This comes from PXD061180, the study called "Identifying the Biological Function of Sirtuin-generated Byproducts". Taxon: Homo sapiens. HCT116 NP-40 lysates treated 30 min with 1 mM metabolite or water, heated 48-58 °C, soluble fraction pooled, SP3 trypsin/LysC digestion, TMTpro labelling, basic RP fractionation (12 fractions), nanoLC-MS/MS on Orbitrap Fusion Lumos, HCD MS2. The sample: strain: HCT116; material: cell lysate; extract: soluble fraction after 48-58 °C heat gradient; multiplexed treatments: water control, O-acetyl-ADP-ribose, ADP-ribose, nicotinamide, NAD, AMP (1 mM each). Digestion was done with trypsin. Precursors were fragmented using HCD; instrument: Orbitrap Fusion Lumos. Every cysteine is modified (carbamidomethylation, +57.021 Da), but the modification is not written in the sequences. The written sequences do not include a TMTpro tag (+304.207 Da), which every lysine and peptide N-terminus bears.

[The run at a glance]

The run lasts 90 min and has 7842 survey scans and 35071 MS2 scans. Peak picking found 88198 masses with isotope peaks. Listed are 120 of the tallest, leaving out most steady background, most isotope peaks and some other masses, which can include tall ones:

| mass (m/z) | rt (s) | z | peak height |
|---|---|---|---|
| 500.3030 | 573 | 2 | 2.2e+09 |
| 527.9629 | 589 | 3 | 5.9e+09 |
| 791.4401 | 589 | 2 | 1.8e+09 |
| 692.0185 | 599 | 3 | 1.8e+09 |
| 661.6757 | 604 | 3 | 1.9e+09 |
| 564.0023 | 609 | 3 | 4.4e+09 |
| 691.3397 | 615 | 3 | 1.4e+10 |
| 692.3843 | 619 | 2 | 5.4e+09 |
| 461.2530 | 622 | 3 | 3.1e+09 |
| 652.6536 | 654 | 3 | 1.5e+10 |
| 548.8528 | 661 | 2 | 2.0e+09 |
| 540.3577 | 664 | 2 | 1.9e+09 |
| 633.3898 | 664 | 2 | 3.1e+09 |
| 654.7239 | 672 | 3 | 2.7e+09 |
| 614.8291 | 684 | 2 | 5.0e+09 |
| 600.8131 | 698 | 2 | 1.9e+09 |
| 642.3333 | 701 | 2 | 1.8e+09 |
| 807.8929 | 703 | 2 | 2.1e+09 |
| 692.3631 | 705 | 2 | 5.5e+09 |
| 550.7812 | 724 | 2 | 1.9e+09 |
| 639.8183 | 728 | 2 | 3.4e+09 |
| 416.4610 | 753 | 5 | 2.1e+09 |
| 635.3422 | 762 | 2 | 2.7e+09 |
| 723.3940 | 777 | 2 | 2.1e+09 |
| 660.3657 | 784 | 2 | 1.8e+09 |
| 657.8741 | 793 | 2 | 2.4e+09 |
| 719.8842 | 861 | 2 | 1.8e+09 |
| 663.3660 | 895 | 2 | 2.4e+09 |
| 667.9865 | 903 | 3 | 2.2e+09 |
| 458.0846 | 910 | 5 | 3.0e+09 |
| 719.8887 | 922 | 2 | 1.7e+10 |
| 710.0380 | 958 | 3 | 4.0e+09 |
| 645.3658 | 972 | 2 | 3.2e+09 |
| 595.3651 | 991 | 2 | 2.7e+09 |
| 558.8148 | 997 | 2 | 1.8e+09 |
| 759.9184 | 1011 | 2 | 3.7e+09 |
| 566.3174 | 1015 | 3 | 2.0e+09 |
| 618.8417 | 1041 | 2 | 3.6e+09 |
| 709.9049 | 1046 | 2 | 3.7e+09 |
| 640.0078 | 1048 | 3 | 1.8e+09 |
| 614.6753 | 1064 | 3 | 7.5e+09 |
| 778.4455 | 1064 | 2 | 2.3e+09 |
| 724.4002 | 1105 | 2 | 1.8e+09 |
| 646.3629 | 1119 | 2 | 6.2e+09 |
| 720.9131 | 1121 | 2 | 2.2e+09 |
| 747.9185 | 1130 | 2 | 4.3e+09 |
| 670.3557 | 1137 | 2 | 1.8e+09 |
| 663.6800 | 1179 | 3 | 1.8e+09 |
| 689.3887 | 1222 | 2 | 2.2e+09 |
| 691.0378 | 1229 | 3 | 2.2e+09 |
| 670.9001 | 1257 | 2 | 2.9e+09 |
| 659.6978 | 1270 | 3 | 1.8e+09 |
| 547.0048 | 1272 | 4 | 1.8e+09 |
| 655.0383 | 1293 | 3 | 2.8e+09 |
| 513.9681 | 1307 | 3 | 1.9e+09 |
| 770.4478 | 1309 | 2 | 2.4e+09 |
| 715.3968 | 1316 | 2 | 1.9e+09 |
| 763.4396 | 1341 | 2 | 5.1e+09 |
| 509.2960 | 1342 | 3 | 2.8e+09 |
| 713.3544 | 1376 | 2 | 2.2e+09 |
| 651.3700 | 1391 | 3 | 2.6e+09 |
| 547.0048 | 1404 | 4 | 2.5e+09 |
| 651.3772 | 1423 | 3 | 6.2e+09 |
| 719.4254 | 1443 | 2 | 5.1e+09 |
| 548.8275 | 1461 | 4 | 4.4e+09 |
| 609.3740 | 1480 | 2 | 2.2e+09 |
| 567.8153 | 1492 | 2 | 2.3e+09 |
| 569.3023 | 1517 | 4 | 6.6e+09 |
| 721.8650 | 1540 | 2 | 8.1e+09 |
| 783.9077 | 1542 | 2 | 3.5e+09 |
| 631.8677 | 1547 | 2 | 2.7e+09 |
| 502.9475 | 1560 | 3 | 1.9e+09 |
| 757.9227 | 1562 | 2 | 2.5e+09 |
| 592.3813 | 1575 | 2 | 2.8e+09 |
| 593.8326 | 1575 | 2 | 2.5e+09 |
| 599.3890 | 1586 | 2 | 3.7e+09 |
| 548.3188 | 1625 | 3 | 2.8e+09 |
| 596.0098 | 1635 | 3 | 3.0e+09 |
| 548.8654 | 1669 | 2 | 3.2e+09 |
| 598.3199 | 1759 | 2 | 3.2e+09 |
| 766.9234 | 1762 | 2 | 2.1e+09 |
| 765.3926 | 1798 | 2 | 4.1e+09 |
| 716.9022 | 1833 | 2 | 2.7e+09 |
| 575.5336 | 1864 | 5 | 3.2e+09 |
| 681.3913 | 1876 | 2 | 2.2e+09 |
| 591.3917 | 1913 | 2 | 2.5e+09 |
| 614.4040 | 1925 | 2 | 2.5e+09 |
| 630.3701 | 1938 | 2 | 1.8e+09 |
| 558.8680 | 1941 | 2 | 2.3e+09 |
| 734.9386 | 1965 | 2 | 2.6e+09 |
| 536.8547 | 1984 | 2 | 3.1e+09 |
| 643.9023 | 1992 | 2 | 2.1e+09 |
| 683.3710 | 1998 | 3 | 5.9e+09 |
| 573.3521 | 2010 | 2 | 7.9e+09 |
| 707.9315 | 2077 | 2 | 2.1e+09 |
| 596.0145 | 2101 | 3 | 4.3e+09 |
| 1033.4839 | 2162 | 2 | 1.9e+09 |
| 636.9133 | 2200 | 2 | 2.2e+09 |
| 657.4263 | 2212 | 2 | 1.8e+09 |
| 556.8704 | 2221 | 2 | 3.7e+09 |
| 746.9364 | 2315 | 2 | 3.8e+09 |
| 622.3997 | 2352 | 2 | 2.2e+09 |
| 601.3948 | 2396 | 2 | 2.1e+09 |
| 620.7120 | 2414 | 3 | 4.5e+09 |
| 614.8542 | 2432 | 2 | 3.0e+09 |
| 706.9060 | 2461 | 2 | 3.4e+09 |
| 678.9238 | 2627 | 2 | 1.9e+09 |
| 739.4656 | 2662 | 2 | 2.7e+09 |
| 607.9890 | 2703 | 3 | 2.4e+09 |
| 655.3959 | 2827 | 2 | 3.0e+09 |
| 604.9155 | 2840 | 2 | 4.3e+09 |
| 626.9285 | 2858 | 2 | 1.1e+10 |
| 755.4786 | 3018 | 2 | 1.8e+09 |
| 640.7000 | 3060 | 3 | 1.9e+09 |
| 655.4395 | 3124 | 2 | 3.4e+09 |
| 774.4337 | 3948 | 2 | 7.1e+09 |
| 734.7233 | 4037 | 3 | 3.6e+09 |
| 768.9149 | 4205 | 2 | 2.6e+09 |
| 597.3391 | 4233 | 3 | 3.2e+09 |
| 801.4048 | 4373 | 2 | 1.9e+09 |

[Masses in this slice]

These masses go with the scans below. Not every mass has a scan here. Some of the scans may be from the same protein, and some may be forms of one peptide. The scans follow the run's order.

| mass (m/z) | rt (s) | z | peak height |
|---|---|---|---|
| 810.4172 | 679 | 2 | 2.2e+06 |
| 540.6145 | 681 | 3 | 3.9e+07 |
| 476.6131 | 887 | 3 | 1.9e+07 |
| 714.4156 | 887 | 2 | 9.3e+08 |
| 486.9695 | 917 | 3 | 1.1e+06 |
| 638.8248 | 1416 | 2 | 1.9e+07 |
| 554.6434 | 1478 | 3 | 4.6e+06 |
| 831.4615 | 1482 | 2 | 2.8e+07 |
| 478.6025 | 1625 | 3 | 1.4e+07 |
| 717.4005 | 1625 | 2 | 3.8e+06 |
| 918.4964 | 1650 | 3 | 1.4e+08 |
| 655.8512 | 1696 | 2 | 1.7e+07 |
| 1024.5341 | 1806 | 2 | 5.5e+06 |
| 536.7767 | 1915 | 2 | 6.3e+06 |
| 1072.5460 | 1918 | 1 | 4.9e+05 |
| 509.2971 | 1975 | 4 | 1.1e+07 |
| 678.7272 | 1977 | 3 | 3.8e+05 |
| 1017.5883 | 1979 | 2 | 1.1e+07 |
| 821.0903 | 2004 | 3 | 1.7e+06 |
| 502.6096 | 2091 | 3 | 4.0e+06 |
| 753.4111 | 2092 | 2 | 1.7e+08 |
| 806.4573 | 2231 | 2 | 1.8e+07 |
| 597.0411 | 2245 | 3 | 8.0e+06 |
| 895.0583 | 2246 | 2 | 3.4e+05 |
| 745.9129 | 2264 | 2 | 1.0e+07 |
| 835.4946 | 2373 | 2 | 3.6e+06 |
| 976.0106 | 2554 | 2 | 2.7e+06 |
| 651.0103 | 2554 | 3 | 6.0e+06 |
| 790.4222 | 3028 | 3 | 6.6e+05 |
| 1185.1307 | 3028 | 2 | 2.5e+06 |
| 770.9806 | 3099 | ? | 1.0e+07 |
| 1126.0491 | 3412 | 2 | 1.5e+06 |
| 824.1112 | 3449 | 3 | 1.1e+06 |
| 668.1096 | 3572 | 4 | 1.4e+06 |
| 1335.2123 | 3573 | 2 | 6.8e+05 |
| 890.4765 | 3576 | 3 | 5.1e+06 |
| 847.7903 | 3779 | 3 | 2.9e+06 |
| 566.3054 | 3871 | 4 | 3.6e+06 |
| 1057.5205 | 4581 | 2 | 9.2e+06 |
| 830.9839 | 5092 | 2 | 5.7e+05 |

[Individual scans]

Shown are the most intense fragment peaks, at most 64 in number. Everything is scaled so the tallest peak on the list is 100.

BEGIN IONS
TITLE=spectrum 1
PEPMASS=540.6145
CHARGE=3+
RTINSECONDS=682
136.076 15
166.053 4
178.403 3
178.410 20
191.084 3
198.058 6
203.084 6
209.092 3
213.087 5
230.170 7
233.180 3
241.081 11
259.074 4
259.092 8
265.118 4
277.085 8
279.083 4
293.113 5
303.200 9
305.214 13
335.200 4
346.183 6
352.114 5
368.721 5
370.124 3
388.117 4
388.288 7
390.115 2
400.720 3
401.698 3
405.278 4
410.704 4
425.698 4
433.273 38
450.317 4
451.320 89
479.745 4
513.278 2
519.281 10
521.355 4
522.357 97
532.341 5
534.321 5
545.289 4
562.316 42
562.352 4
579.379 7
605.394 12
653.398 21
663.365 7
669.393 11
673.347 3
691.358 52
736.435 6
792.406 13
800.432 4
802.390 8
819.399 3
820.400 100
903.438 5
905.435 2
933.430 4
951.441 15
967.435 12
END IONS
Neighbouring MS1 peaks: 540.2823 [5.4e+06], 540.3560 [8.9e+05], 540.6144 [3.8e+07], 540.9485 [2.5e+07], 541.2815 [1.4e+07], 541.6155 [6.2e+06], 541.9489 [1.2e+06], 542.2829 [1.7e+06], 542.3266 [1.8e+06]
Top candidate: QEEEMM[Oxidation]AK, 95%; alternatively QEEEM[Oxidation]MAK, 5%
Source protein: Myosin-9 (MYH9, P35579)
Peak assignments for the first candidate: 241.081 is internal EE-18 | 259.092 is internal EE | 279.083 is internal MM[Oxidation] | 303.200 is y3-64^2 | 305.214 is whole tag | 335.200 is y3^2 | 368.721 is y4-64^2 | 400.720 is y4^2 | 405.278 is a1 | 433.273 is b1 | 451.320 is y1 | 519.281 is p-64^3 | 522.357 is y2 | 534.321 is a2 | 545.289 is b2-17 | 562.316 is b2 | 605.394 is y3-64 | 663.365 is a3 | 669.393 is y3 | 673.347 is b3-18 | 691.358 is b3 | 736.435 is y4-64 | 792.406 is a4 | 800.432 is y4 | 802.390 is b4-18 | 820.400 is b4 | 933.430 is b5-18 | 951.441 is b5

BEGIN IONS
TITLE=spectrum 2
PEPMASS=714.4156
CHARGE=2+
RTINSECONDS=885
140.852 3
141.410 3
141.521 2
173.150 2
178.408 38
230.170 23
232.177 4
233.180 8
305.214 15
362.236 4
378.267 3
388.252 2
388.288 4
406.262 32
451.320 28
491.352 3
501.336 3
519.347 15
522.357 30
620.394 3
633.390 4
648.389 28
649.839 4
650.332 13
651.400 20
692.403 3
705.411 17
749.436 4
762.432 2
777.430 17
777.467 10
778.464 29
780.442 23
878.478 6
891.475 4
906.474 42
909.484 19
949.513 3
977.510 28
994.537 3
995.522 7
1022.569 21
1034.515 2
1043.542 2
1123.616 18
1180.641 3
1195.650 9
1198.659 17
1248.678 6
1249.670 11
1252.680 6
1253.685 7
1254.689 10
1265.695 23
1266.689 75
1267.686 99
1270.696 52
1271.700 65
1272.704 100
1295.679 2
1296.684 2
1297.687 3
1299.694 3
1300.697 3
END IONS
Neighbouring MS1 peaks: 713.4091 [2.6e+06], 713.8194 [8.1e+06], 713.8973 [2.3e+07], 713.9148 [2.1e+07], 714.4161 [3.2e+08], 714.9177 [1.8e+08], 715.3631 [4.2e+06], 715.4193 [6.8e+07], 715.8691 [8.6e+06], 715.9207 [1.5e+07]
Top candidate: TLEEEAK, 99%
Source protein: Myosin-9 (MYH9, P35579)
Peak assignments: 305.214 is whole tag | 378.267 is a1 | 406.262 is b1 | 451.320 is y1 | 491.352 is a2 | 501.336 is b2-18 | 519.347 is b2 | 522.357 is y2 | 620.394 is a3 | 633.390 is y3-18 | 648.389 is b3 | 651.400 is y3 | 705.411 is p-18^2 | 749.436 is a4 | 762.432 is y4-18 | 777.430 is b4 | 780.442 is y4 | 878.478 is a5 | 891.475 is y5-18 | 906.474 is b5 | 909.484 is y5 | 949.513 is a6 | 977.510 is b6 | 1022.569 is y6

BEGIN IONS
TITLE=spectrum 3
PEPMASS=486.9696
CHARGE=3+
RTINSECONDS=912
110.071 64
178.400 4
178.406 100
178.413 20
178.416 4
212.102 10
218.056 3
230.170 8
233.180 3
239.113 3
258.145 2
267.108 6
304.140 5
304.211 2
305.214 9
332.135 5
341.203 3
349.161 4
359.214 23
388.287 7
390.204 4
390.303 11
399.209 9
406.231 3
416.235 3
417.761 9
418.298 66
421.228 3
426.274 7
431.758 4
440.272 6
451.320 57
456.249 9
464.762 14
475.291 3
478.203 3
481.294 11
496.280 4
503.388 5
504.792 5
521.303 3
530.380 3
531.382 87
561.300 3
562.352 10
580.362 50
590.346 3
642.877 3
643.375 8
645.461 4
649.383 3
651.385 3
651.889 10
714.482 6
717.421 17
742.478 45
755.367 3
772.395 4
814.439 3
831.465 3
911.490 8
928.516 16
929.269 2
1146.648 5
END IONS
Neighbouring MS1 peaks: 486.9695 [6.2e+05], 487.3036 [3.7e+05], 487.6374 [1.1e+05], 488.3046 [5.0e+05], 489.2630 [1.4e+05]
Top candidate: IIPNHEK, 99%
Source protein: Myosin-9 (MYH9, P35579) (or a close relative)
Peak assignments: 110.071 is imm H | 212.102 is internal PN | 239.113 is internal HE-28 | 267.108 is internal HE | 305.214 is whole tag | 349.161 is internal PNH | 359.214 is y3^2 | 390.303 is a1 | 416.235 is y4^2 | 418.298 is b1 | 431.758 is b5-17^2 | 440.272 is b5^2 | 451.320 is y1 | 456.249 is y5-17^2 | 464.762 is y5^2 | 478.203 is internal PNHE | 481.294 is p-17^3 | 496.280 is b6-17^2 | 503.388 is a2 | 504.792 is b6^2 | 521.303 is y6^2 | 531.382 is b2 | 562.352 is y2-18 | 580.362 is y2 | 714.482 is a4 | 717.421 is y3 | 742.478 is b4 | 814.439 is y4-17 | 831.465 is y4 | 911.490 is y5-17 | 928.516 is y5

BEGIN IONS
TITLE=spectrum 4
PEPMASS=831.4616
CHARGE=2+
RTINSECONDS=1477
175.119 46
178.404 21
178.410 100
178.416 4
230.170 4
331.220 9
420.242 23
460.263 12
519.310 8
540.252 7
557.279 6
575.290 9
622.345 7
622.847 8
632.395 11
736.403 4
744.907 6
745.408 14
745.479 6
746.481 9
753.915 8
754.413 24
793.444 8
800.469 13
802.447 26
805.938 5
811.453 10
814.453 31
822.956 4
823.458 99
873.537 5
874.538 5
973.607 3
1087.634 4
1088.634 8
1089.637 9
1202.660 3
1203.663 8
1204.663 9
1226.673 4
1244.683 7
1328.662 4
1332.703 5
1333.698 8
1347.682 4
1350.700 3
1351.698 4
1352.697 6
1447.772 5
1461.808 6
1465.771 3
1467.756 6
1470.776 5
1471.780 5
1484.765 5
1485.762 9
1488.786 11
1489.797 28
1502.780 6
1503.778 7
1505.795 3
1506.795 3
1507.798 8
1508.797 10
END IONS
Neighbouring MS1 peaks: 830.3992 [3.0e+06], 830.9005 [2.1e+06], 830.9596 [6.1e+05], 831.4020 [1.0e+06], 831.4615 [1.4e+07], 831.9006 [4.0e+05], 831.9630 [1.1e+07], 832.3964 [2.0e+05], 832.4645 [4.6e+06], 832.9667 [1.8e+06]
Top candidate: DVLLQVDDERR, 99%
Source protein: Myosin-9 (MYH9, P35579)
Peak assignments: 175.119 is y1 | 331.220 is y2 | 420.242 is b1 | 460.263 is y3 | 519.310 is b2 | 557.279 is y4-18 | 575.290 is y4 | 632.395 is b3 | 745.479 is b4 | 873.537 is b5 | 874.538 is b5+i | 1087.634 is b7 | 1202.660 is b8 | 1470.776 is b10-17 | 1471.780 is b10-17+i

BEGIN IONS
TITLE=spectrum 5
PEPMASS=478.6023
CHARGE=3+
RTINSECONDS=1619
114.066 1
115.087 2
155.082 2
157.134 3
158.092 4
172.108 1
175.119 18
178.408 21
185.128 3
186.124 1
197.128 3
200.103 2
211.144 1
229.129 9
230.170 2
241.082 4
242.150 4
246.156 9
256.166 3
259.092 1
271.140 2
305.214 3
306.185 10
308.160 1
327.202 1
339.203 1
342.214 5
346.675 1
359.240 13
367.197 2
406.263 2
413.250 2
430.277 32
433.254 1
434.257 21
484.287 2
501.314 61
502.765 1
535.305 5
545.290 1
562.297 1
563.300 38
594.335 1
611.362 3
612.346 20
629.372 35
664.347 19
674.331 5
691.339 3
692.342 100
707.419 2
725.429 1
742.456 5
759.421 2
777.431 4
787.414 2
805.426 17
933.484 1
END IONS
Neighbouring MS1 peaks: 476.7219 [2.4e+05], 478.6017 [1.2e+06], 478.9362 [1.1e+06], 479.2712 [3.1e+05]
Top candidate: EEELQAALAR, 99%
Source protein: Myosin-9 (MYH9, P35579) (or a close relative)
Peak assignments: 157.134 is internal AL-28 | 158.092 is y1-17 | 172.108 is internal QA-28 | 175.119 is y1 | 185.128 is internal AL | 200.103 is internal QA | 229.129 is y2-17 | 241.082 is internal EE-18 | 242.150 is internal LQ | 246.156 is y2 | 256.166 is internal AAL | 259.092 is internal EE | 271.140 is internal QAA | 305.214 is whole tag | 327.202 is internal AALA | 342.214 is y3-17 | 359.240 is y3 | 406.263 is a1 | 413.250 is y4-17 | 430.277 is y4 | 434.257 is b1 | 484.287 is y5-17 | 501.314 is y5 | 535.305 is a2 | 545.290 is b2-18 | 563.300 is b2 | 612.346 is y6-17 | 629.372 is y6 | 664.347 is a3 | 674.331 is b3-18 | 692.342 is b3 | 725.429 is y7-17 | 742.456 is y7 | 777.431 is a4 | 787.414 is b4-18 | 805.426 is b4 | 933.484 is b5

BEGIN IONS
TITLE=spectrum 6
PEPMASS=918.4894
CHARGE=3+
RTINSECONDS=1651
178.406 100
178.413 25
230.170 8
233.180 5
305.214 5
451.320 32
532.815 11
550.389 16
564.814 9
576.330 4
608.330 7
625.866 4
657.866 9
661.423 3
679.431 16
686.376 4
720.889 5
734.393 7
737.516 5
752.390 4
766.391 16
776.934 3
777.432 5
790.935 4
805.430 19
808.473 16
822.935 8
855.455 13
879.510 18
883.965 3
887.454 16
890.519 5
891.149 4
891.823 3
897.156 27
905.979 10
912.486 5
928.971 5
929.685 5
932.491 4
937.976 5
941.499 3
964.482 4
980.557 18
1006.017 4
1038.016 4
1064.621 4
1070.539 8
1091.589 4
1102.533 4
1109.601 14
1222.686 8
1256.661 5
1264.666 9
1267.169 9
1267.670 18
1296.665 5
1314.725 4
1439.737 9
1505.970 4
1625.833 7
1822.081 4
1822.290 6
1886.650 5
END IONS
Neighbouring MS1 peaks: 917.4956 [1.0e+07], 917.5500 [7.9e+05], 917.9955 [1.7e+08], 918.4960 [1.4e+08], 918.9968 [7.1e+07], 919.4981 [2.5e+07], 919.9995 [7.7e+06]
Top candidate: KM[Oxidation]EDSVGCLETAEEVK, 99%
Source protein: Myosin-9 (MYH9, P35579)
Peak assignments: 305.214 is whole tag | 451.320 is y1 | 550.389 is y2 | 564.814 is b4^2 | 608.330 is b5^2 | 657.866 is b6^2 | 661.423 is y3-18 | 679.431 is y3 | 686.376 is b7^2 | 737.516 is b1 | 766.391 is b8^2 | 808.473 is y4 | 822.935 is b9^2 | 879.510 is y5 | 887.454 is b10^2 | 897.156 is p-64^3 | 912.486 is p-18^3 | 928.971 is b11-18^2 | 937.976 is b11^2 | 964.482 is b12-18^2 | 980.557 is y6 | 1038.016 is b13^2 | 1064.621 is b4-64 | 1091.589 is y7-18 | 1102.533 is b14^2 | 1109.601 is y7 | 1222.686 is y8 | 1314.725 is b6 | 1439.737 is y10 | 1625.833 is y12

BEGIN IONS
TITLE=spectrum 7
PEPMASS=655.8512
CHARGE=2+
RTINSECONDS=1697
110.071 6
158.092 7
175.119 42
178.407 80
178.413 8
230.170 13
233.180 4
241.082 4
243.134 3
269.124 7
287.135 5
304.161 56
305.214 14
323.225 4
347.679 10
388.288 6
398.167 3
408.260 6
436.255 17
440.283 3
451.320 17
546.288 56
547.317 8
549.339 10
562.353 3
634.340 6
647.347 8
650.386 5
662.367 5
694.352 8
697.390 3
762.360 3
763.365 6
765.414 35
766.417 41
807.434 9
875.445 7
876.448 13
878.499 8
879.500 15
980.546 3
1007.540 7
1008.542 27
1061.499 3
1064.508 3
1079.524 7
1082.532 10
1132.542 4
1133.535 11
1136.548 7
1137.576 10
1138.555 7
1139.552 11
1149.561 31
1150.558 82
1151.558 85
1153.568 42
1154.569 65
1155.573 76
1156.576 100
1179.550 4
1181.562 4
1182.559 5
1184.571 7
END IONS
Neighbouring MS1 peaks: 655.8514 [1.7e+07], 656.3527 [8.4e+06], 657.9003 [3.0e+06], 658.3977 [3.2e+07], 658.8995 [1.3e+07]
Top candidate: MITDLEER, 99%
Source protein: Myosin-9 (MYH9, P35579)
Peak assignments: 158.092 is y1-17 | 175.119 is y1 | 287.135 is y2-17 | 304.161 is y2 | 305.214 is whole tag | 408.260 is a1 | 436.255 is b1 | 546.288 is y4 | 549.339 is b2 | 650.386 is b3 | 762.360 is y6 | 765.414 is b4 | 875.445 is y7 | 878.499 is b5 | 1007.540 is b6

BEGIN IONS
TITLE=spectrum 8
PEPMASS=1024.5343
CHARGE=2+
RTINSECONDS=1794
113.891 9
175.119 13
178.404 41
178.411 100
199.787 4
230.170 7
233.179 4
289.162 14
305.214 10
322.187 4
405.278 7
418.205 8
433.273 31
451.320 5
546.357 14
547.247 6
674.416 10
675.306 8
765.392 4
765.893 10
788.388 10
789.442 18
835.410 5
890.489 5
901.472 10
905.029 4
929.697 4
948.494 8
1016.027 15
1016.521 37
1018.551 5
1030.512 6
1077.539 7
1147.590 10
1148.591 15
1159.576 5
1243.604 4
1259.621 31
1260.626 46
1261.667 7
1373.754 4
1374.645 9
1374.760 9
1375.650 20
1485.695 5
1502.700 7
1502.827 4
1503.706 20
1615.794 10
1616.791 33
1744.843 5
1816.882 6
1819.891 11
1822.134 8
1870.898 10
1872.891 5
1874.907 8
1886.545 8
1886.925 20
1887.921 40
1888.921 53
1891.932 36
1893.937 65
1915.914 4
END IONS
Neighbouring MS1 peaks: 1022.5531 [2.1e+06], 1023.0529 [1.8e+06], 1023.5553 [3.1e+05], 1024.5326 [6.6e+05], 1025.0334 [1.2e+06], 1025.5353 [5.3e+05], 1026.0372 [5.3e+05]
Top candidate: QLQDTQELLQEENR, 99%
Source protein: Myosin-9 (MYH9, P35579)
Peak assignments: 175.119 is y1 | 289.162 is y2 | 305.214 is whole tag | 405.278 is a1 | 418.205 is y3 | 433.273 is b1 | 546.357 is b2 | 547.247 is y4 | 674.416 is b3 | 675.306 is y5 | 788.388 is y6 | 789.442 is b4 | 890.489 is b5 | 901.472 is y7 | 1016.027 is p-17^2 | 1016.521 is p-17^2+i | 1018.551 is b6 | 1030.512 is y8 | 1147.590 is b7 | 1259.621 is y10 | 1260.626 is y10+i | 1373.754 is b9 | 1374.645 is y11 | 1502.700 is y12 | 1615.794 is y13

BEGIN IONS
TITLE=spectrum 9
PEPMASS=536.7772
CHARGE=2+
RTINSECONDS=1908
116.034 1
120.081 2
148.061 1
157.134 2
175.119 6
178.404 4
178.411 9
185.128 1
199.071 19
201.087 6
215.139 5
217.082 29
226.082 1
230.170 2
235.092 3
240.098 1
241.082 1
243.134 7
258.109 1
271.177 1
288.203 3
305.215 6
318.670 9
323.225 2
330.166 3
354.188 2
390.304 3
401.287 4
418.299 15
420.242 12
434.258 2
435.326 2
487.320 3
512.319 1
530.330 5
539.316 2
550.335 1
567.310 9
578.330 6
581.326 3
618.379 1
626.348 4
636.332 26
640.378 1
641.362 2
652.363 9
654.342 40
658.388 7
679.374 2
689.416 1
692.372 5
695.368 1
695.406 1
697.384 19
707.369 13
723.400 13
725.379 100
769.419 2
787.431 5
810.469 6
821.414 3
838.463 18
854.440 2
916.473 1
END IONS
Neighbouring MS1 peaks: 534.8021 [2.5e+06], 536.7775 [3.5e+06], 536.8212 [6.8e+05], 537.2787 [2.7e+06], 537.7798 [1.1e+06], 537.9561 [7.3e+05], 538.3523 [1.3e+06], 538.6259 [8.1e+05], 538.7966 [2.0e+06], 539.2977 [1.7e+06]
Top candidate: DFSALES, 95%
Source protein: Myosin-9 (MYH9, P35579) (or a close relative)
Peak assignments: 120.081 is imm F | 157.134 is internal AL-28 | 185.128 is internal AL | 215.139 is internal LE-28 | 217.082 is y2-18 | 235.092 is y2 | 243.134 is internal LE | 305.215 is whole tag | 330.166 is y3-18 | 420.242 is b1 | 539.316 is a2 | 567.310 is b2 | 626.348 is a3 | 636.332 is b3-18 | 654.342 is b3 | 697.384 is a4 | 707.369 is b4-18 | 725.379 is b4 | 810.469 is a5 | 838.463 is b5

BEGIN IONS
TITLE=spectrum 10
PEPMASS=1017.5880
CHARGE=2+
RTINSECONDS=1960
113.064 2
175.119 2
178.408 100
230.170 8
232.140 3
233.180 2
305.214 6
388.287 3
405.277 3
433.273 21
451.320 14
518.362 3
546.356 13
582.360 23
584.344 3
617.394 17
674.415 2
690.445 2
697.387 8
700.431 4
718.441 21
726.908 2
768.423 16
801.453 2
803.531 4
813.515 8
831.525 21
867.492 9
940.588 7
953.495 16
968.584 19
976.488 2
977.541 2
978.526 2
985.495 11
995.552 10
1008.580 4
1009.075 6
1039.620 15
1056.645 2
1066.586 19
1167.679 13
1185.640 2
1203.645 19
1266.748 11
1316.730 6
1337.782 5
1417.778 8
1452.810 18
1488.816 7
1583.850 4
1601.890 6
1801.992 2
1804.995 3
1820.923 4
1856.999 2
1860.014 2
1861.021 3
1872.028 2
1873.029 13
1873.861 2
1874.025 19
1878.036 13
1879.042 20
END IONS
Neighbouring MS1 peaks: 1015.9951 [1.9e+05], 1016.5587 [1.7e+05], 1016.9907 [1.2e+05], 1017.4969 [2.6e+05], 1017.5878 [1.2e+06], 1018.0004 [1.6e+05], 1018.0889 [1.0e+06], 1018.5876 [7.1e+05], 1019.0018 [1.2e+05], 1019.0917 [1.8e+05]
Top candidate: QIATLHAQVADMK, 99%
Source protein: Myosin-9 (MYH9, P35579)
Peak assignments: 305.214 is whole tag | 405.277 is a1 | 433.273 is b1 | 451.320 is y1 | 518.362 is a2 | 546.356 is b2 | 582.360 is y2 | 584.344 is b8^2 | 617.394 is b3 | 690.445 is a4 | 697.387 is y3 | 700.431 is b4-18 | 718.441 is b4 | 726.908 is b11^2 | 768.423 is y4 | 801.453 is y12^2 | 803.531 is a5 | 813.515 is b5-18 | 831.525 is b5 | 867.492 is y5 | 940.588 is a6 | 968.584 is b6 | 977.541 is y6-18 | 978.526 is y6-17 | 995.552 is y6 | 1008.580 is p-18^2 | 1009.075 is p-17^2 | 1039.620 is b7 | 1066.586 is y7 | 1167.679 is b8 | 1185.640 is y8-18 | 1203.645 is y8 | 1266.748 is b9 | 1316.730 is y9 | 1337.782 is b10 | 1417.778 is y10 | 1452.810 is b11 | 1488.816 is y11 | 1583.850 is b12 | 1601.890 is y12

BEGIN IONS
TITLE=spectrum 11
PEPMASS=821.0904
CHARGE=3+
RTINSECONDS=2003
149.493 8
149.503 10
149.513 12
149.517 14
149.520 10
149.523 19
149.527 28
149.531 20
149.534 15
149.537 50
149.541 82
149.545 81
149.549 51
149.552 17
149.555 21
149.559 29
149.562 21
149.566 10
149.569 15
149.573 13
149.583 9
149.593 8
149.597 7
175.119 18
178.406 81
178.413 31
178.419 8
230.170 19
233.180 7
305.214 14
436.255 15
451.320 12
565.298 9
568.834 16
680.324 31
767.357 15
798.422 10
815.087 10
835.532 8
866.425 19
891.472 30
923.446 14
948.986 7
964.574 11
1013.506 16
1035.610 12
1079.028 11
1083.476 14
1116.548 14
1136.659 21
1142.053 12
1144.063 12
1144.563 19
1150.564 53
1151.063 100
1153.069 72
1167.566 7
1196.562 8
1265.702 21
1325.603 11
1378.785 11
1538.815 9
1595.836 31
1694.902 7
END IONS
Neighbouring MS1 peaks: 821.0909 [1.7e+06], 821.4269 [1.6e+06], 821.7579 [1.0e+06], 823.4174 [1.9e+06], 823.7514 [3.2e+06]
Top candidate: MEDSVGCLETAEEVKR, 99%
Source protein: Myosin-9 (MYH9, P35579)
Peak assignments: 175.119 is y1 | 305.214 is whole tag | 436.255 is b1 | 565.298 is b2 | 568.834 is y7^2 | 680.324 is b3 | 767.357 is b4 | 798.422 is y11^2 | 815.087 is p-18^3 | 835.532 is y4 | 866.425 is b5 | 891.472 is y13^2 | 923.446 is b6 | 948.986 is y14^2 | 964.574 is y5 | 1013.506 is y15^2 | 1035.610 is y6 | 1083.476 is b7 | 1136.659 is y7 | 1196.562 is b8 | 1265.702 is y8 | 1325.603 is b9 | 1378.785 is y9 | 1538.815 is y10 | 1595.836 is y11 | 1694.902 is y12

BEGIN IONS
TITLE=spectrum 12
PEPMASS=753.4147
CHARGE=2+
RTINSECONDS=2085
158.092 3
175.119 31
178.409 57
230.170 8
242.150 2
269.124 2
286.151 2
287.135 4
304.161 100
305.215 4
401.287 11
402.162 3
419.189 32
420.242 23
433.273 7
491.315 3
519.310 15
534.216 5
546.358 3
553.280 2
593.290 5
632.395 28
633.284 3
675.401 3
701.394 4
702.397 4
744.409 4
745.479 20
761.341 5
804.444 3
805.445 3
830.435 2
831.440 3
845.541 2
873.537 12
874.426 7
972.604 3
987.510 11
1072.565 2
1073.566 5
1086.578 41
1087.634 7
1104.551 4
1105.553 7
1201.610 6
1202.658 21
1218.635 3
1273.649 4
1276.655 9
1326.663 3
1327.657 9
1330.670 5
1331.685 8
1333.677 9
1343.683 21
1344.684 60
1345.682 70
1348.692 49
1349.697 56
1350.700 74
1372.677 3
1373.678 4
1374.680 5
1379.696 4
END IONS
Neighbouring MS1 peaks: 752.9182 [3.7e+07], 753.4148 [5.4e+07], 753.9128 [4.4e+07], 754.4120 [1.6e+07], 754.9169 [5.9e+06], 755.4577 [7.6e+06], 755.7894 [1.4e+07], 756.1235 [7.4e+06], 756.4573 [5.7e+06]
Compared with scan 4, the neutral mass is about 156.09 Da lighter. Shared peaks include scan 4's b1, b2, b3, b4, b5, b7, b8 and y1. Shifted by that mass: that scan's y3 to 304.161 (y2 here), y4 to 419.189 (y3 here).
Top candidate: DVLLQVDDER, 90%
Source protein: Myosin-9 (MYH9, P35579)
Peak assignments: 158.092 is y1-17 | 175.119 is y1 | 242.150 is internal LQ | 286.151 is y2-18 | 287.135 is y2-17 | 304.161 is y2 | 305.215 is whole tag | 402.162 is y3-17 | 419.189 is y3 | 420.242 is b1 | 491.315 is a2 | 519.310 is b2 | 534.216 is y4 | 632.395 is b3 | 633.284 is y5 | 744.409 is p-18^2 | 745.479 is b4 | 761.341 is y6 | 845.541 is a5 | 873.537 is b5 | 874.426 is y7 | 972.604 is b6 | 987.510 is y8 | 1086.578 is y9 | 1087.634 is b7 | 1202.658 is b8

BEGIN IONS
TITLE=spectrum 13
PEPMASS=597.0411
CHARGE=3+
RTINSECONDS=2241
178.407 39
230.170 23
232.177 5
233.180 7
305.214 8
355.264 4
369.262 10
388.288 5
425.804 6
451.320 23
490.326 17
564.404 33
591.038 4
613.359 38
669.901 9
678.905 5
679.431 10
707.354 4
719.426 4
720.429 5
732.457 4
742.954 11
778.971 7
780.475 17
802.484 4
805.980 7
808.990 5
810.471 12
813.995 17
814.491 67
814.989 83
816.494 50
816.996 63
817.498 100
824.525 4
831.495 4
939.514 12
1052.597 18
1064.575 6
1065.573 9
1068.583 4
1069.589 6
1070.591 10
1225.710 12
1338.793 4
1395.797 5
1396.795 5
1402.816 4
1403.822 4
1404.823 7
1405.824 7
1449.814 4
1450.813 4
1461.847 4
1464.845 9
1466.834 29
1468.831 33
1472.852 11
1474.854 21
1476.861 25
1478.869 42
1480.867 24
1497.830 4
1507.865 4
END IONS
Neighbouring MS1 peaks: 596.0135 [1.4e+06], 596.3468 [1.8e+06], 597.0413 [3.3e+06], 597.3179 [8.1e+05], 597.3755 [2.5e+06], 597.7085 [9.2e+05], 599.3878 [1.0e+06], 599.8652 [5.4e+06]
Top candidate: KLEMDLK, 99%
Source protein: Myosin-9 (MYH9, P35579)
Peak assignments: 305.214 is whole tag | 369.262 is b1^2 | 425.804 is b2^2 | 451.320 is y1 | 490.326 is b3^2 | 564.404 is y2 | 591.038 is p-18^3 | 613.359 is b5^2 | 669.901 is b6^2 | 679.431 is y3 | 810.471 is y4 | 939.514 is y5 | 1052.597 is y6 | 1225.710 is b5 | 1338.793 is b6

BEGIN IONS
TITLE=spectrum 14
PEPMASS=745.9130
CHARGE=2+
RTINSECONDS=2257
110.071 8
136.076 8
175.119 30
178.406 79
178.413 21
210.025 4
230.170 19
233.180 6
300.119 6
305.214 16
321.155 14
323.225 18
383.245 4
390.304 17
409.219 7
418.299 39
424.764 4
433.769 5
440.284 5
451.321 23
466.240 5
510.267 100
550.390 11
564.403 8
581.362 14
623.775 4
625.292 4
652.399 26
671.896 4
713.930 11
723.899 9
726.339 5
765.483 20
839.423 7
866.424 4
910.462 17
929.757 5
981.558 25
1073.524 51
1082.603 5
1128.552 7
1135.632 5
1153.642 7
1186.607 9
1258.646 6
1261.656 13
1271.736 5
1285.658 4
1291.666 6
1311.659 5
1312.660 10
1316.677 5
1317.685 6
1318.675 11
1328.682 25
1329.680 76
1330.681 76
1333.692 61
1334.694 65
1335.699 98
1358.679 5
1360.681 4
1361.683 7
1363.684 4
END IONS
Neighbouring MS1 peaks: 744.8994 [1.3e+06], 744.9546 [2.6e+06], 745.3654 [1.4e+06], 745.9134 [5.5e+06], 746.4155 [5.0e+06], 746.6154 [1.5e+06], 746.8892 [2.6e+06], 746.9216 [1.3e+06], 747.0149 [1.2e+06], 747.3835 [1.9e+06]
Top candidate: IYAITDTAYR, 99%
Source protein: Myosin-9 (MYH9, P35579)
Peak assignments: 136.076 is imm Y | 175.119 is y1 | 305.214 is whole tag | 321.155 is y2-17 | 390.304 is a1 | 409.219 is y3 | 418.299 is b1 | 510.267 is y4 | 581.362 is b2 | 625.292 is y5 | 652.399 is b3 | 726.339 is y6 | 765.483 is b4 | 839.423 is y7 | 910.462 is y8 | 981.558 is b6 | 1073.524 is y9 | 1082.603 is b7 | 1135.632 is b8-18 | 1153.642 is b8

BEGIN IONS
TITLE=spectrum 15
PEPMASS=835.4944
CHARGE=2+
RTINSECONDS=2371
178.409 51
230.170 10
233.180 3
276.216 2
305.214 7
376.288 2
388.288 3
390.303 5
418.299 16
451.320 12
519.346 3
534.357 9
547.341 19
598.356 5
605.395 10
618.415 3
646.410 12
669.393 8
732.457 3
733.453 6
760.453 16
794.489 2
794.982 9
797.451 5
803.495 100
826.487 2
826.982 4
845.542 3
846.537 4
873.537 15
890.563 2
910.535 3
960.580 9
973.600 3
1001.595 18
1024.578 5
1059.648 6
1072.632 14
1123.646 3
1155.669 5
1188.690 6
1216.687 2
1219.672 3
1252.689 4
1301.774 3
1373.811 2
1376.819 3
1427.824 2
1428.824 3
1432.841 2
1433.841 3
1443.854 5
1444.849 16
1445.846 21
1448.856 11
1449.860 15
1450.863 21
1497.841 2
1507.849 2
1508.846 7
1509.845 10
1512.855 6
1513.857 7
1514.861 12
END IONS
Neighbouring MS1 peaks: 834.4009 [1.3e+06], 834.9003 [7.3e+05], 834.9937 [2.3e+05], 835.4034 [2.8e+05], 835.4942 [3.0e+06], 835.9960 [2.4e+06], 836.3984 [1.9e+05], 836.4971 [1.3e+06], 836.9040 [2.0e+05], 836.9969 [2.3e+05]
Top candidate: LEVNLQAM[Oxidation]K, 99%
Source protein: Myosin-9 (MYH9, P35579)
Peak assignments: 305.214 is whole tag | 390.303 is a1 | 418.299 is b1 | 451.320 is y1 | 519.346 is a2 | 534.357 is y2-64 | 547.341 is b2 | 598.356 is y2 | 605.395 is y3-64 | 618.415 is a3 | 646.410 is b3 | 669.393 is y3 | 732.457 is a4 | 733.453 is y4-64 | 760.453 is b4 | 797.451 is y4 | 803.495 is p-64^2 | 826.487 is p-18^2 | 826.982 is p-17^2 | 845.542 is a5 | 846.537 is y5-64 | 873.537 is b5 | 910.535 is y5 | 960.580 is y6-64 | 973.600 is a6 | 1001.595 is b6 | 1024.578 is y6 | 1059.648 is y7-64 | 1072.632 is b7 | 1123.646 is y7 | 1155.669 is b8-64 | 1188.690 is y8-64 | 1219.672 is b8 | 1252.689 is y8

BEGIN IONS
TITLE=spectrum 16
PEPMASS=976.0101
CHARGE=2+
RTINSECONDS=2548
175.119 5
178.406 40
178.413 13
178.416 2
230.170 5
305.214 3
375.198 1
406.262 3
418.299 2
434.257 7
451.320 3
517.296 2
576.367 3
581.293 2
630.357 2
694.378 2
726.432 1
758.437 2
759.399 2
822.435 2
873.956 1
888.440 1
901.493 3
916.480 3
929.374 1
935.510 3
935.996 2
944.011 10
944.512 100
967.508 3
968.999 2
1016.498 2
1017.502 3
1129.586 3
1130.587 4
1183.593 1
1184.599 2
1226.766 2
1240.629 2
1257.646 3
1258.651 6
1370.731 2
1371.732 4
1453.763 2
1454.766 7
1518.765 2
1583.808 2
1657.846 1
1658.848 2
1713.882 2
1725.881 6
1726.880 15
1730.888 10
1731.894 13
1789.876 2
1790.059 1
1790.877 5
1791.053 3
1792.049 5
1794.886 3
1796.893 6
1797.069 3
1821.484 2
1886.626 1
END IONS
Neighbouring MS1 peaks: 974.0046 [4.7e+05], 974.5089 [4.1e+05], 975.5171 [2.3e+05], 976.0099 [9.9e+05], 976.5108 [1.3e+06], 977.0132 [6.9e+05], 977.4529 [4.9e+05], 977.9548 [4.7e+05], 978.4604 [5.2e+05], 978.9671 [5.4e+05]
Top candidate: EM[Oxidation]IQLQEELAAAER, 90%
Source protein: Myosin-9 (MYH9, P35579)
Peak assignments: 175.119 is y1 | 305.214 is whole tag | 375.198 is y3 | 406.262 is a1 | 434.257 is b1 | 517.296 is b2-64 | 581.293 is b2 | 630.357 is y6 | 694.378 is b3 | 758.437 is b4-64 | 759.399 is y7 | 822.435 is b4 | 888.440 is y8 | 935.510 is b5 | 944.011 is p-64^2 | 1016.498 is y9 | 1129.586 is y10 | 1130.587 is y10+i | 1240.629 is y11-17 | 1257.646 is y11 | 1370.731 is y12 | 1371.732 is y12+i | 1453.763 is y13-64

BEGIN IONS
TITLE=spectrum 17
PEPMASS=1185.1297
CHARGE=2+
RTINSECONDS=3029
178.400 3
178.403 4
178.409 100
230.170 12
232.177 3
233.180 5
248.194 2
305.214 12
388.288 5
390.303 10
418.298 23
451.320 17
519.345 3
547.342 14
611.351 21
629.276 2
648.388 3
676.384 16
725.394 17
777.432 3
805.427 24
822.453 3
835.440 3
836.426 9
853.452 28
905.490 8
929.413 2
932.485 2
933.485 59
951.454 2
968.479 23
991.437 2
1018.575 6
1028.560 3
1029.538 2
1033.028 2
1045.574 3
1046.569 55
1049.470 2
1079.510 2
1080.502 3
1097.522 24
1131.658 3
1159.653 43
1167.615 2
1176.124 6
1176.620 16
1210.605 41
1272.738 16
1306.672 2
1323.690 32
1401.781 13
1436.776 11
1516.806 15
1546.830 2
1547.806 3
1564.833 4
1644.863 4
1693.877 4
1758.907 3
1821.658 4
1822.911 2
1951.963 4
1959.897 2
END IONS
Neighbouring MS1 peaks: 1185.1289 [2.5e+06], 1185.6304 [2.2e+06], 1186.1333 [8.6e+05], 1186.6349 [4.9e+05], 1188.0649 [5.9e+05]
Top candidate: LEEEQIILEDQNCK, 99%
Source protein: Myosin-9 (MYH9, P35579)
Peak assignments: 305.214 is whole tag | 390.303 is a1 | 418.298 is b1 | 451.320 is y1 | 519.345 is a2 | 547.342 is b2 | 611.351 is y2 | 648.388 is a3 | 676.384 is b3 | 725.394 is y3 | 777.432 is a4 | 805.427 is b4 | 835.440 is y4-18 | 836.426 is y4-17 | 853.452 is y4 | 905.490 is a5 | 933.485 is b5 | 951.454 is y5-17 | 968.479 is y5 | 1018.575 is a6 | 1028.560 is b6-18 | 1029.538 is b6-17 | 1046.569 is b6 | 1079.510 is y6-18 | 1080.502 is y6-17 | 1097.522 is y6 | 1131.658 is a7 | 1159.653 is b7 | 1176.124 is p-18^2 | 1176.620 is p-17^2 | 1210.605 is y7 | 1272.738 is b8 | 1306.672 is y8-17 | 1323.690 is y8 | 1401.781 is b9 | 1436.776 is y9 | 1516.806 is b10 | 1546.830 is y10-18 | 1547.806 is y10-17 | 1564.833 is y10 | 1644.863 is b11 | 1693.877 is y11 | 1758.907 is b12 | 1822.911 is y12 | 1951.963 is y13

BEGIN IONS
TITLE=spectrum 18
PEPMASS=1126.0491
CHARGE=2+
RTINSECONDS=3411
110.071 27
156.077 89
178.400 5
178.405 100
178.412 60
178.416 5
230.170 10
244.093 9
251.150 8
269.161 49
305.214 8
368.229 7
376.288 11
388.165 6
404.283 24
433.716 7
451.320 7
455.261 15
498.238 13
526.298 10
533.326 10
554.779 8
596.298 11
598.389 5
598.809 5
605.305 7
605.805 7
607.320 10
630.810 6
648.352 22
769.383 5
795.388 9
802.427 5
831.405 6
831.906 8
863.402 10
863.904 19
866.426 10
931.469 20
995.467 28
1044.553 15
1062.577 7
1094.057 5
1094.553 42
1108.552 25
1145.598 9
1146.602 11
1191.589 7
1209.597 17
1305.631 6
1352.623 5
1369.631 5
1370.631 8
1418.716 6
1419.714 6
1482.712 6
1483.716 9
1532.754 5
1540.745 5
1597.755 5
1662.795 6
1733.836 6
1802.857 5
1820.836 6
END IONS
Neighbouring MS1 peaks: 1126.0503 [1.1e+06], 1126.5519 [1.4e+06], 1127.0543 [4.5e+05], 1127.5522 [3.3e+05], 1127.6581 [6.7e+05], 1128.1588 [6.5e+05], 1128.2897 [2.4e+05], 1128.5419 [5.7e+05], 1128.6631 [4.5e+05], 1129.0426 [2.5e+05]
Top candidate: VEDM[Oxidation]AELTCLNEASVLH, 99%
Source protein: Myosin-9 (MYH9, P35579) (or a close relative)
Peak assignments: 110.071 is imm H | 156.077 is y1 | 244.093 is internal NE | 251.150 is y2-18 | 269.161 is y2 | 305.214 is whole tag | 368.229 is y3 | 376.288 is a1 | 388.165 is internal CLN | 404.283 is b1 | 455.261 is y4 | 526.298 is y5 | 533.326 is b2 | 648.352 is b3 | 769.383 is y7 | 795.388 is b4 | 802.427 is b5-64 | 866.426 is b5 | 931.469 is b6-64 | 995.467 is b6 | 1044.553 is b7-64 | 1094.057 is p-64^2 | 1108.552 is b7 | 1145.598 is b8-64 | 1146.602 is b8-64+i | 1191.589 is b8-18 | 1209.597 is b8 | 1305.631 is b9-64 | 1369.631 is b9 | 1370.631 is b9+i | 1418.716 is b10-64 | 1419.714 is b10-64+i | 1482.712 is b10 | 1483.716 is b10+i | 1532.754 is b11-64

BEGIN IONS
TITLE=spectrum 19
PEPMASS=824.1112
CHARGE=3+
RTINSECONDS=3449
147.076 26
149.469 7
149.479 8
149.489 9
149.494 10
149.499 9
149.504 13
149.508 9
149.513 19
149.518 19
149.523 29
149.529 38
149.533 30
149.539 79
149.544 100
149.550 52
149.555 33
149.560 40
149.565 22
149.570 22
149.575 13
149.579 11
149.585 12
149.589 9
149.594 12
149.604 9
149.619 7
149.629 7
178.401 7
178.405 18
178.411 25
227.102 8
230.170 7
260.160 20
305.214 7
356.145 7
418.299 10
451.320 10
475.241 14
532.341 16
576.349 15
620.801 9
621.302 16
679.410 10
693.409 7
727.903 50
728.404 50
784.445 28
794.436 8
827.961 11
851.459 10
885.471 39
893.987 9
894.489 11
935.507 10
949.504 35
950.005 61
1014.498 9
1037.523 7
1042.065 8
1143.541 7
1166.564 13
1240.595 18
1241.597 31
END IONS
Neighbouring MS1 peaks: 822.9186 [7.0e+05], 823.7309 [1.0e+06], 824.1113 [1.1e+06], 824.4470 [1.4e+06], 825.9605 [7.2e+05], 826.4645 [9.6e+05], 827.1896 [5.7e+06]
Top candidate: KLEGDSTDLSDQIAELQ, 99%
Source protein: Myosin-9 (MYH9, P35579)
Peak assignments: 147.076 is y1 | 260.160 is y2 | 305.214 is whole tag | 576.349 is b5^2 | 727.903 is b8^2 | 728.404 is b8^2+i | 784.445 is b9^2 | 827.961 is b10^2 | 885.471 is b11^2 | 949.504 is b12^2 | 950.005 is b12^2+i

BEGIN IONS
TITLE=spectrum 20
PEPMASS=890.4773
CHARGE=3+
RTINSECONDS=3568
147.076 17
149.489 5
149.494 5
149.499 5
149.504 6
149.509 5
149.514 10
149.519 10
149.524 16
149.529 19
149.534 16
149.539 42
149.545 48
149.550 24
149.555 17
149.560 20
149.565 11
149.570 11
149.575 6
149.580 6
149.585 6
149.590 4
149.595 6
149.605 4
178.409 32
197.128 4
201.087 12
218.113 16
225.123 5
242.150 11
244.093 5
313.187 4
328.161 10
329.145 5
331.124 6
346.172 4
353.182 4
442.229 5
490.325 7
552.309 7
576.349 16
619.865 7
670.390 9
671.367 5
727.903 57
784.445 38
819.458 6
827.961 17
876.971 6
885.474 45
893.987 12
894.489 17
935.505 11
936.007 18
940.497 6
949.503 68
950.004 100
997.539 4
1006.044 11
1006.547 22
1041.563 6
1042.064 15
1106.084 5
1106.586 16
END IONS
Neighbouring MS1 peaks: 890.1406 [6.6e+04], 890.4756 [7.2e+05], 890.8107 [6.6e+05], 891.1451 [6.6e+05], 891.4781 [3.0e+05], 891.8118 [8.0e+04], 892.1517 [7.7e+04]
Relative to scan 19, this peptide measures about 199.10 Da heavier. The peaks in common include that scan's b5^2, b8^2, b9^2, b10^2, b11^2, b12^2 and y1.
Top candidate: KLEGDSTDLSDQIAELQAQ, 99%
Source protein: Myosin-9 (MYH9, P35579)
Peak assignments: 147.076 is y1 | 201.087 is y2-17 | 218.113 is y2 | 313.187 is internal QIA | 328.161 is y3-18 | 329.145 is y3-17 | 331.124 is internal SDQ | 346.172 is y3 | 442.229 is y4-17 | 490.325 is b3^2 | 576.349 is b5^2 | 619.865 is b6^2 | 670.390 is b7^2 | 727.903 is b8^2 | 784.445 is b9^2 | 827.961 is b10^2 | 885.474 is b11^2 | 940.497 is b12-18^2 | 949.503 is b12^2 | 950.004 is b12^2+i | 997.539 is b13-17^2 | 1006.044 is b13^2 | 1006.547 is b13^2+i | 1041.563 is b14^2 | 1106.084 is b15^2

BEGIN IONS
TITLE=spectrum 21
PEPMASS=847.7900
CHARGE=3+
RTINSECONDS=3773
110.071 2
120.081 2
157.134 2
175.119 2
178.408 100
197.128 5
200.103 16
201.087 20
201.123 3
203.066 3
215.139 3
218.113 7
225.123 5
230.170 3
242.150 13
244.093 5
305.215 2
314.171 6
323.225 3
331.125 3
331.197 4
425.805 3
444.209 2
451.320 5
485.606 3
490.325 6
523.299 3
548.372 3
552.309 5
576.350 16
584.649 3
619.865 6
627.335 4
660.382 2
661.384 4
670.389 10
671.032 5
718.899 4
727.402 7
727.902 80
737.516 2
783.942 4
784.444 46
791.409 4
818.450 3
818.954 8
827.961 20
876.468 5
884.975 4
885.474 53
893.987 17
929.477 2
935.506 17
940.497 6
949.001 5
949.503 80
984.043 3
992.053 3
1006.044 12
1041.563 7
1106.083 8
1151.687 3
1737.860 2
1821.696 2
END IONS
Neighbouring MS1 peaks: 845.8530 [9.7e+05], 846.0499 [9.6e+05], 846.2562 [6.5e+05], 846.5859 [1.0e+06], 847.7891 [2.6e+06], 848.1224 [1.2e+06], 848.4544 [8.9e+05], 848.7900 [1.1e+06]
Compared with scan 19, the neutral mass is about 71.04 Da heavier. Recurring here: scan 19's b5^2, b8^2, b9^2, b10^2, b11^2 and b12^2. Shifted by that mass: scan 19's y1 to 218.113 (y2 here), y2 to 331.197 (y3 here).
Top candidate: KLEGDSTDLSDQIAELQA, 99%
Source protein: Myosin-9 (MYH9, P35579)
Peak assignments: 200.103 is y2-18 | 201.087 is y2-17 | 201.123 is internal LS | 203.066 is internal DS | 218.113 is y2 | 242.150 is internal QI | 244.093 is internal DQ | 305.215 is whole tag | 314.171 is y3-17 | 331.125 is internal SDQ | 331.197 is y3 | 425.805 is b2^2 | 444.209 is internal LSDQ | 490.325 is b3^2 | 576.350 is b5^2 | 619.865 is b6^2 | 627.335 is y6-17 | 661.384 is b7-18^2 | 670.389 is b7^2 | 718.899 is b8-18^2 | 727.902 is b8^2 | 737.516 is b1 | 784.444 is b9^2 | 818.954 is b10-18^2 | 827.961 is b10^2 | 876.468 is b11-18^2 | 885.474 is b11^2 | 940.497 is b12-18^2 | 949.503 is b12^2 | 1006.044 is b13^2 | 1041.563 is b14^2 | 1106.083 is b15^2 | 1151.687 is b5

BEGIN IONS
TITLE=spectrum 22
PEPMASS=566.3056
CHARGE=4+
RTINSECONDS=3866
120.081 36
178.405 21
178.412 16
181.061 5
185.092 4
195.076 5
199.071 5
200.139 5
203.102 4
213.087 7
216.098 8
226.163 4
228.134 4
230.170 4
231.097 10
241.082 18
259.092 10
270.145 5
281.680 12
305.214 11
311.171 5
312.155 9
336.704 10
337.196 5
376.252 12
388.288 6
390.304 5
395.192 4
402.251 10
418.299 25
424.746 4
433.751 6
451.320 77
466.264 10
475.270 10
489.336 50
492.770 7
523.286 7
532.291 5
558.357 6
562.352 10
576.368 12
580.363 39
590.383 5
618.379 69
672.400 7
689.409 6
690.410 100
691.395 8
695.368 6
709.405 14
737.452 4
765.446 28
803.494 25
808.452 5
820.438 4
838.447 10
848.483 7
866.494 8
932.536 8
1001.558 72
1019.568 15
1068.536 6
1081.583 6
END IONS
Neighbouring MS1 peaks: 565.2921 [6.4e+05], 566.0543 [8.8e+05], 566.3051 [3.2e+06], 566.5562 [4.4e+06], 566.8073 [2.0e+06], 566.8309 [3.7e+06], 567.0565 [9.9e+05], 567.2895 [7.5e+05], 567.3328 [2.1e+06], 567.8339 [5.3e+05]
Top candidate: IAEFTTNLTEEEEK, 99%
Source protein: Myosin-9 (MYH9, P35579)
Peak assignments: 120.081 is imm F | 185.092 is internal TT-18 | 200.139 is internal NL-28 | 203.102 is internal TT | 213.087 is internal TE-18 | 216.098 is internal TN | 226.163 is y1^2 | 228.134 is internal NL | 231.097 is internal TE | 241.082 is internal EE-18 | 259.092 is internal EE | 281.680 is y2-18^2 | 305.214 is whole tag | 390.304 is a1 | 418.299 is b1 | 451.320 is y1 | 489.336 is b2 | 562.352 is y2-18 | 580.363 is y2 | 590.383 is a3 | 618.379 is b3 | 691.395 is y3-18 | 709.405 is y3 | 737.452 is a4 | 765.446 is b4 | 820.438 is y4-18 | 838.447 is y4 | 848.483 is b5-18 | 866.494 is b5 | 1068.536 is y6 | 1081.583 is b7

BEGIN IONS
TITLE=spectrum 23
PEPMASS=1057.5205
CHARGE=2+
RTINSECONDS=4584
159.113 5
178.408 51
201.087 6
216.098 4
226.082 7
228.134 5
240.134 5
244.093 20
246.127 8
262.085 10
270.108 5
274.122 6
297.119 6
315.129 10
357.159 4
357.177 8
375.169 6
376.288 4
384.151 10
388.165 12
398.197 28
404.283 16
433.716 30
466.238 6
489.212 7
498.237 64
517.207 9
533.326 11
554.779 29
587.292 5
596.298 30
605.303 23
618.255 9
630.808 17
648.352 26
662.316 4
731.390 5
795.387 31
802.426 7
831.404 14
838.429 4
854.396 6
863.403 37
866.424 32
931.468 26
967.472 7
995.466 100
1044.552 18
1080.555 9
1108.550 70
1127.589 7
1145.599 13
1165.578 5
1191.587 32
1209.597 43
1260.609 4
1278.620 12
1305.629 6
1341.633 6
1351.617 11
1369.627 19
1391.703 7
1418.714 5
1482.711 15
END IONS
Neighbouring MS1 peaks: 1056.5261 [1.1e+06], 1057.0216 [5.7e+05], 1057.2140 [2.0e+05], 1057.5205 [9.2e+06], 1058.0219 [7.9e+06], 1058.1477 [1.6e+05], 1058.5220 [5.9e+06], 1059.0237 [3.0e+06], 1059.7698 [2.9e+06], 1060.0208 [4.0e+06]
Compared with scan 18, the neutral mass is about 137.06 Da lighter. Recurring here: scan 18's b3, b4, b5, b6, b7, b8, b9 and b10.
Top candidate: VEDM[Oxidation]AELTCLNEASVL, 99%
Source protein: Myosin-9 (MYH9, P35579) (or a close relative)
Peak assignments: 297.119 is internal NEA-18 | 315.129 is internal NEA | 357.159 is internal LTC-18 | 357.177 is internal LNE | 375.169 is internal LTC | 376.288 is a1 | 388.165 is internal CLN | 404.283 is b1 | 489.212 is internal TCLN | 517.207 is internal CLNE | 533.326 is b2 | 648.352 is b3 | 731.390 is b4-64 | 795.387 is b4 | 802.426 is b5-64 | 838.429 is a5 | 866.424 is b5 | 931.468 is b6-64 | 967.472 is a6 | 995.466 is b6 | 1044.552 is b7-64 | 1080.555 is a7 | 1108.550 is b7 | 1145.599 is b8-64 | 1191.587 is b8-18 | 1209.597 is b8 | 1305.629 is b9-64 | 1341.633 is a9 | 1351.617 is b9-18 | 1369.627 is b9 | 1418.714 is b10-64 | 1482.711 is b10

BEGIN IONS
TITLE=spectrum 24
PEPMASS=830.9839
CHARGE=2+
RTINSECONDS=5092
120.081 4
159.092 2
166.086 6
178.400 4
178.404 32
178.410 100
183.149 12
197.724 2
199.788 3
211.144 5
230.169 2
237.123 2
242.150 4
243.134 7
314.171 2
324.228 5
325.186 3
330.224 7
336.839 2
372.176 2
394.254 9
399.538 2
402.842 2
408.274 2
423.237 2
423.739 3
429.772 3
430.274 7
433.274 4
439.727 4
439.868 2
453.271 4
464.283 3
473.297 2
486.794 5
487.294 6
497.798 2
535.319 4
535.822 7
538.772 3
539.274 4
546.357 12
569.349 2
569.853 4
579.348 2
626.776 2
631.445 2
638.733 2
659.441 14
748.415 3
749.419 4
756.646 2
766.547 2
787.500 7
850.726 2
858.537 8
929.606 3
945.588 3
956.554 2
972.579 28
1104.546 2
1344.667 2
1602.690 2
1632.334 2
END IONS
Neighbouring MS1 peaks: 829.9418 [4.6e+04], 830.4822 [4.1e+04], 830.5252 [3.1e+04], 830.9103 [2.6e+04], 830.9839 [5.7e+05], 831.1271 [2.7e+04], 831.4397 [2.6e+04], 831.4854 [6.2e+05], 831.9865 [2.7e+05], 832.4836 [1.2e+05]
Top candidate: QLLQANPILEAF, 98%
Source protein: Myosin-9 (MYH9, P35579) (or a close relative)
Peak assignments: 120.081 is imm F | 166.086 is y1 | 237.123 is y2 | 314.171 is internal LEA | 324.228 is internal PIL | 325.186 is internal NPI | 433.274 is b1 | 453.271 is internal PILE | 546.357 is b2 | 631.445 is a3 | 659.441 is b3 | 787.500 is b4 | 858.537 is b5 | 972.579 is b6

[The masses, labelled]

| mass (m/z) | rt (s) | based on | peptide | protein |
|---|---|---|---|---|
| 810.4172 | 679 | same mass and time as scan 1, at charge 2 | QEEEMM[Oxidation]AK (site uncertain) | MYH9 |
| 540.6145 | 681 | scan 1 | QEEEMM[Oxidation]AK (site uncertain) | MYH9 |
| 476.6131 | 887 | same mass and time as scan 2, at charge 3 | TLEEEAK | MYH9 |
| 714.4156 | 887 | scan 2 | TLEEEAK | MYH9 |
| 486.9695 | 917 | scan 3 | IIPNHEK | MYH9 (or a close relative) |
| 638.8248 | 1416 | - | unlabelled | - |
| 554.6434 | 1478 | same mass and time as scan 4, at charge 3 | DVLLQVDDERR | MYH9 |
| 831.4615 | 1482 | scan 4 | DVLLQVDDERR | MYH9 |
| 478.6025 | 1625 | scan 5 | EEELQAALAR | MYH9 (or a close relative) |
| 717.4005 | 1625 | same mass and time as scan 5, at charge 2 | EEELQAALAR | MYH9 (or a close relative) |
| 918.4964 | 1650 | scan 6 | KM[Oxidation]EDSVGCLETAEEVK | MYH9 |
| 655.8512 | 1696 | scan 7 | MITDLEER | MYH9 |
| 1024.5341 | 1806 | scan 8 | QLQDTQELLQEENR | MYH9 |
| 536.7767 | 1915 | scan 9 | DFSALES | MYH9 (or a close relative) |
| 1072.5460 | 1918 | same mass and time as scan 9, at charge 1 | DFSALES | MYH9 (or a close relative) |
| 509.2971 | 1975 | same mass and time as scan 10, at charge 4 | QIATLHAQVADMK | MYH9 |
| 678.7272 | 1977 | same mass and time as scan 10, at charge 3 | QIATLHAQVADMK | MYH9 |
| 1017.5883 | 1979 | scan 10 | QIATLHAQVADMK | MYH9 |
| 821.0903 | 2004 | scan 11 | MEDSVGCLETAEEVKR | MYH9 |
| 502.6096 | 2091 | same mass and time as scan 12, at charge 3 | DVLLQVDDER | MYH9 |
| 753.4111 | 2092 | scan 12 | DVLLQVDDER | MYH9 |
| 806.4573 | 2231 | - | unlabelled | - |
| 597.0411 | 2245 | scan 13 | KLEMDLK | MYH9 |
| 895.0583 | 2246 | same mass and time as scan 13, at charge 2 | KLEMDLK | MYH9 |
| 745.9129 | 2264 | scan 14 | IYAITDTAYR | MYH9 |
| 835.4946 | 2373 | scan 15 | LEVNLQAM[Oxidation]K | MYH9 |
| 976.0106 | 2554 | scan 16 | EM[Oxidation]IQLQEELAAAER | MYH9 |
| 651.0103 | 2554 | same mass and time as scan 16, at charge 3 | EM[Oxidation]IQLQEELAAAER | MYH9 |
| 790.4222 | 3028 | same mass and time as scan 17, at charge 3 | LEEEQIILEDQNCK | MYH9 |
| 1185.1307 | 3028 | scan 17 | LEEEQIILEDQNCK | MYH9 |
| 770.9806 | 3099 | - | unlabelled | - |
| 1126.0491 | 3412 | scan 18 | VEDM[Oxidation]AELTCLNEASVLH | MYH9 (or a close relative) |
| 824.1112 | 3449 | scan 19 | KLEGDSTDLSDQIAELQ | MYH9 |
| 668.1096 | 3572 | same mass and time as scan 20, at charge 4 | KLEGDSTDLSDQIAELQAQ | MYH9 |
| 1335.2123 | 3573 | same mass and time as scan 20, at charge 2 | KLEGDSTDLSDQIAELQAQ | MYH9 |
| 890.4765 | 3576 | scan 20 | KLEGDSTDLSDQIAELQAQ | MYH9 |
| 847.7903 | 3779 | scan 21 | KLEGDSTDLSDQIAELQA | MYH9 |
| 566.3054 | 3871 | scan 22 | IAEFTTNLTEEEEK | MYH9 |
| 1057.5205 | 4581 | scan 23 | VEDM[Oxidation]AELTCLNEASVL | MYH9 (or a close relative) |
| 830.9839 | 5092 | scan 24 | QLLQANPILEAF | MYH9 (or a close relative) |

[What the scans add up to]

- Scans 1, 2, 3, 4, 5, 6, 7, 8, 9, 10, 11, 12, 13, 14, 15, 16, 17, 18, 19, 20, 21, 22, 23 and 24: 24 peptides of Myosin-9 (MYH9, P35579). These scans cover residues 83-99, 150-159, 210-221, 672-678, 843-850, 976-989, 1001-1014, 1028-1035, 1052-1070, 1082-1091, 1175-1181, 1302-1322, 1358-1370, 1372-1388, 1558-1566, 1614-1620, 1681-1694 and 1846-1856 of its 1960 residues. 6 of the peptides could also come from a close relative.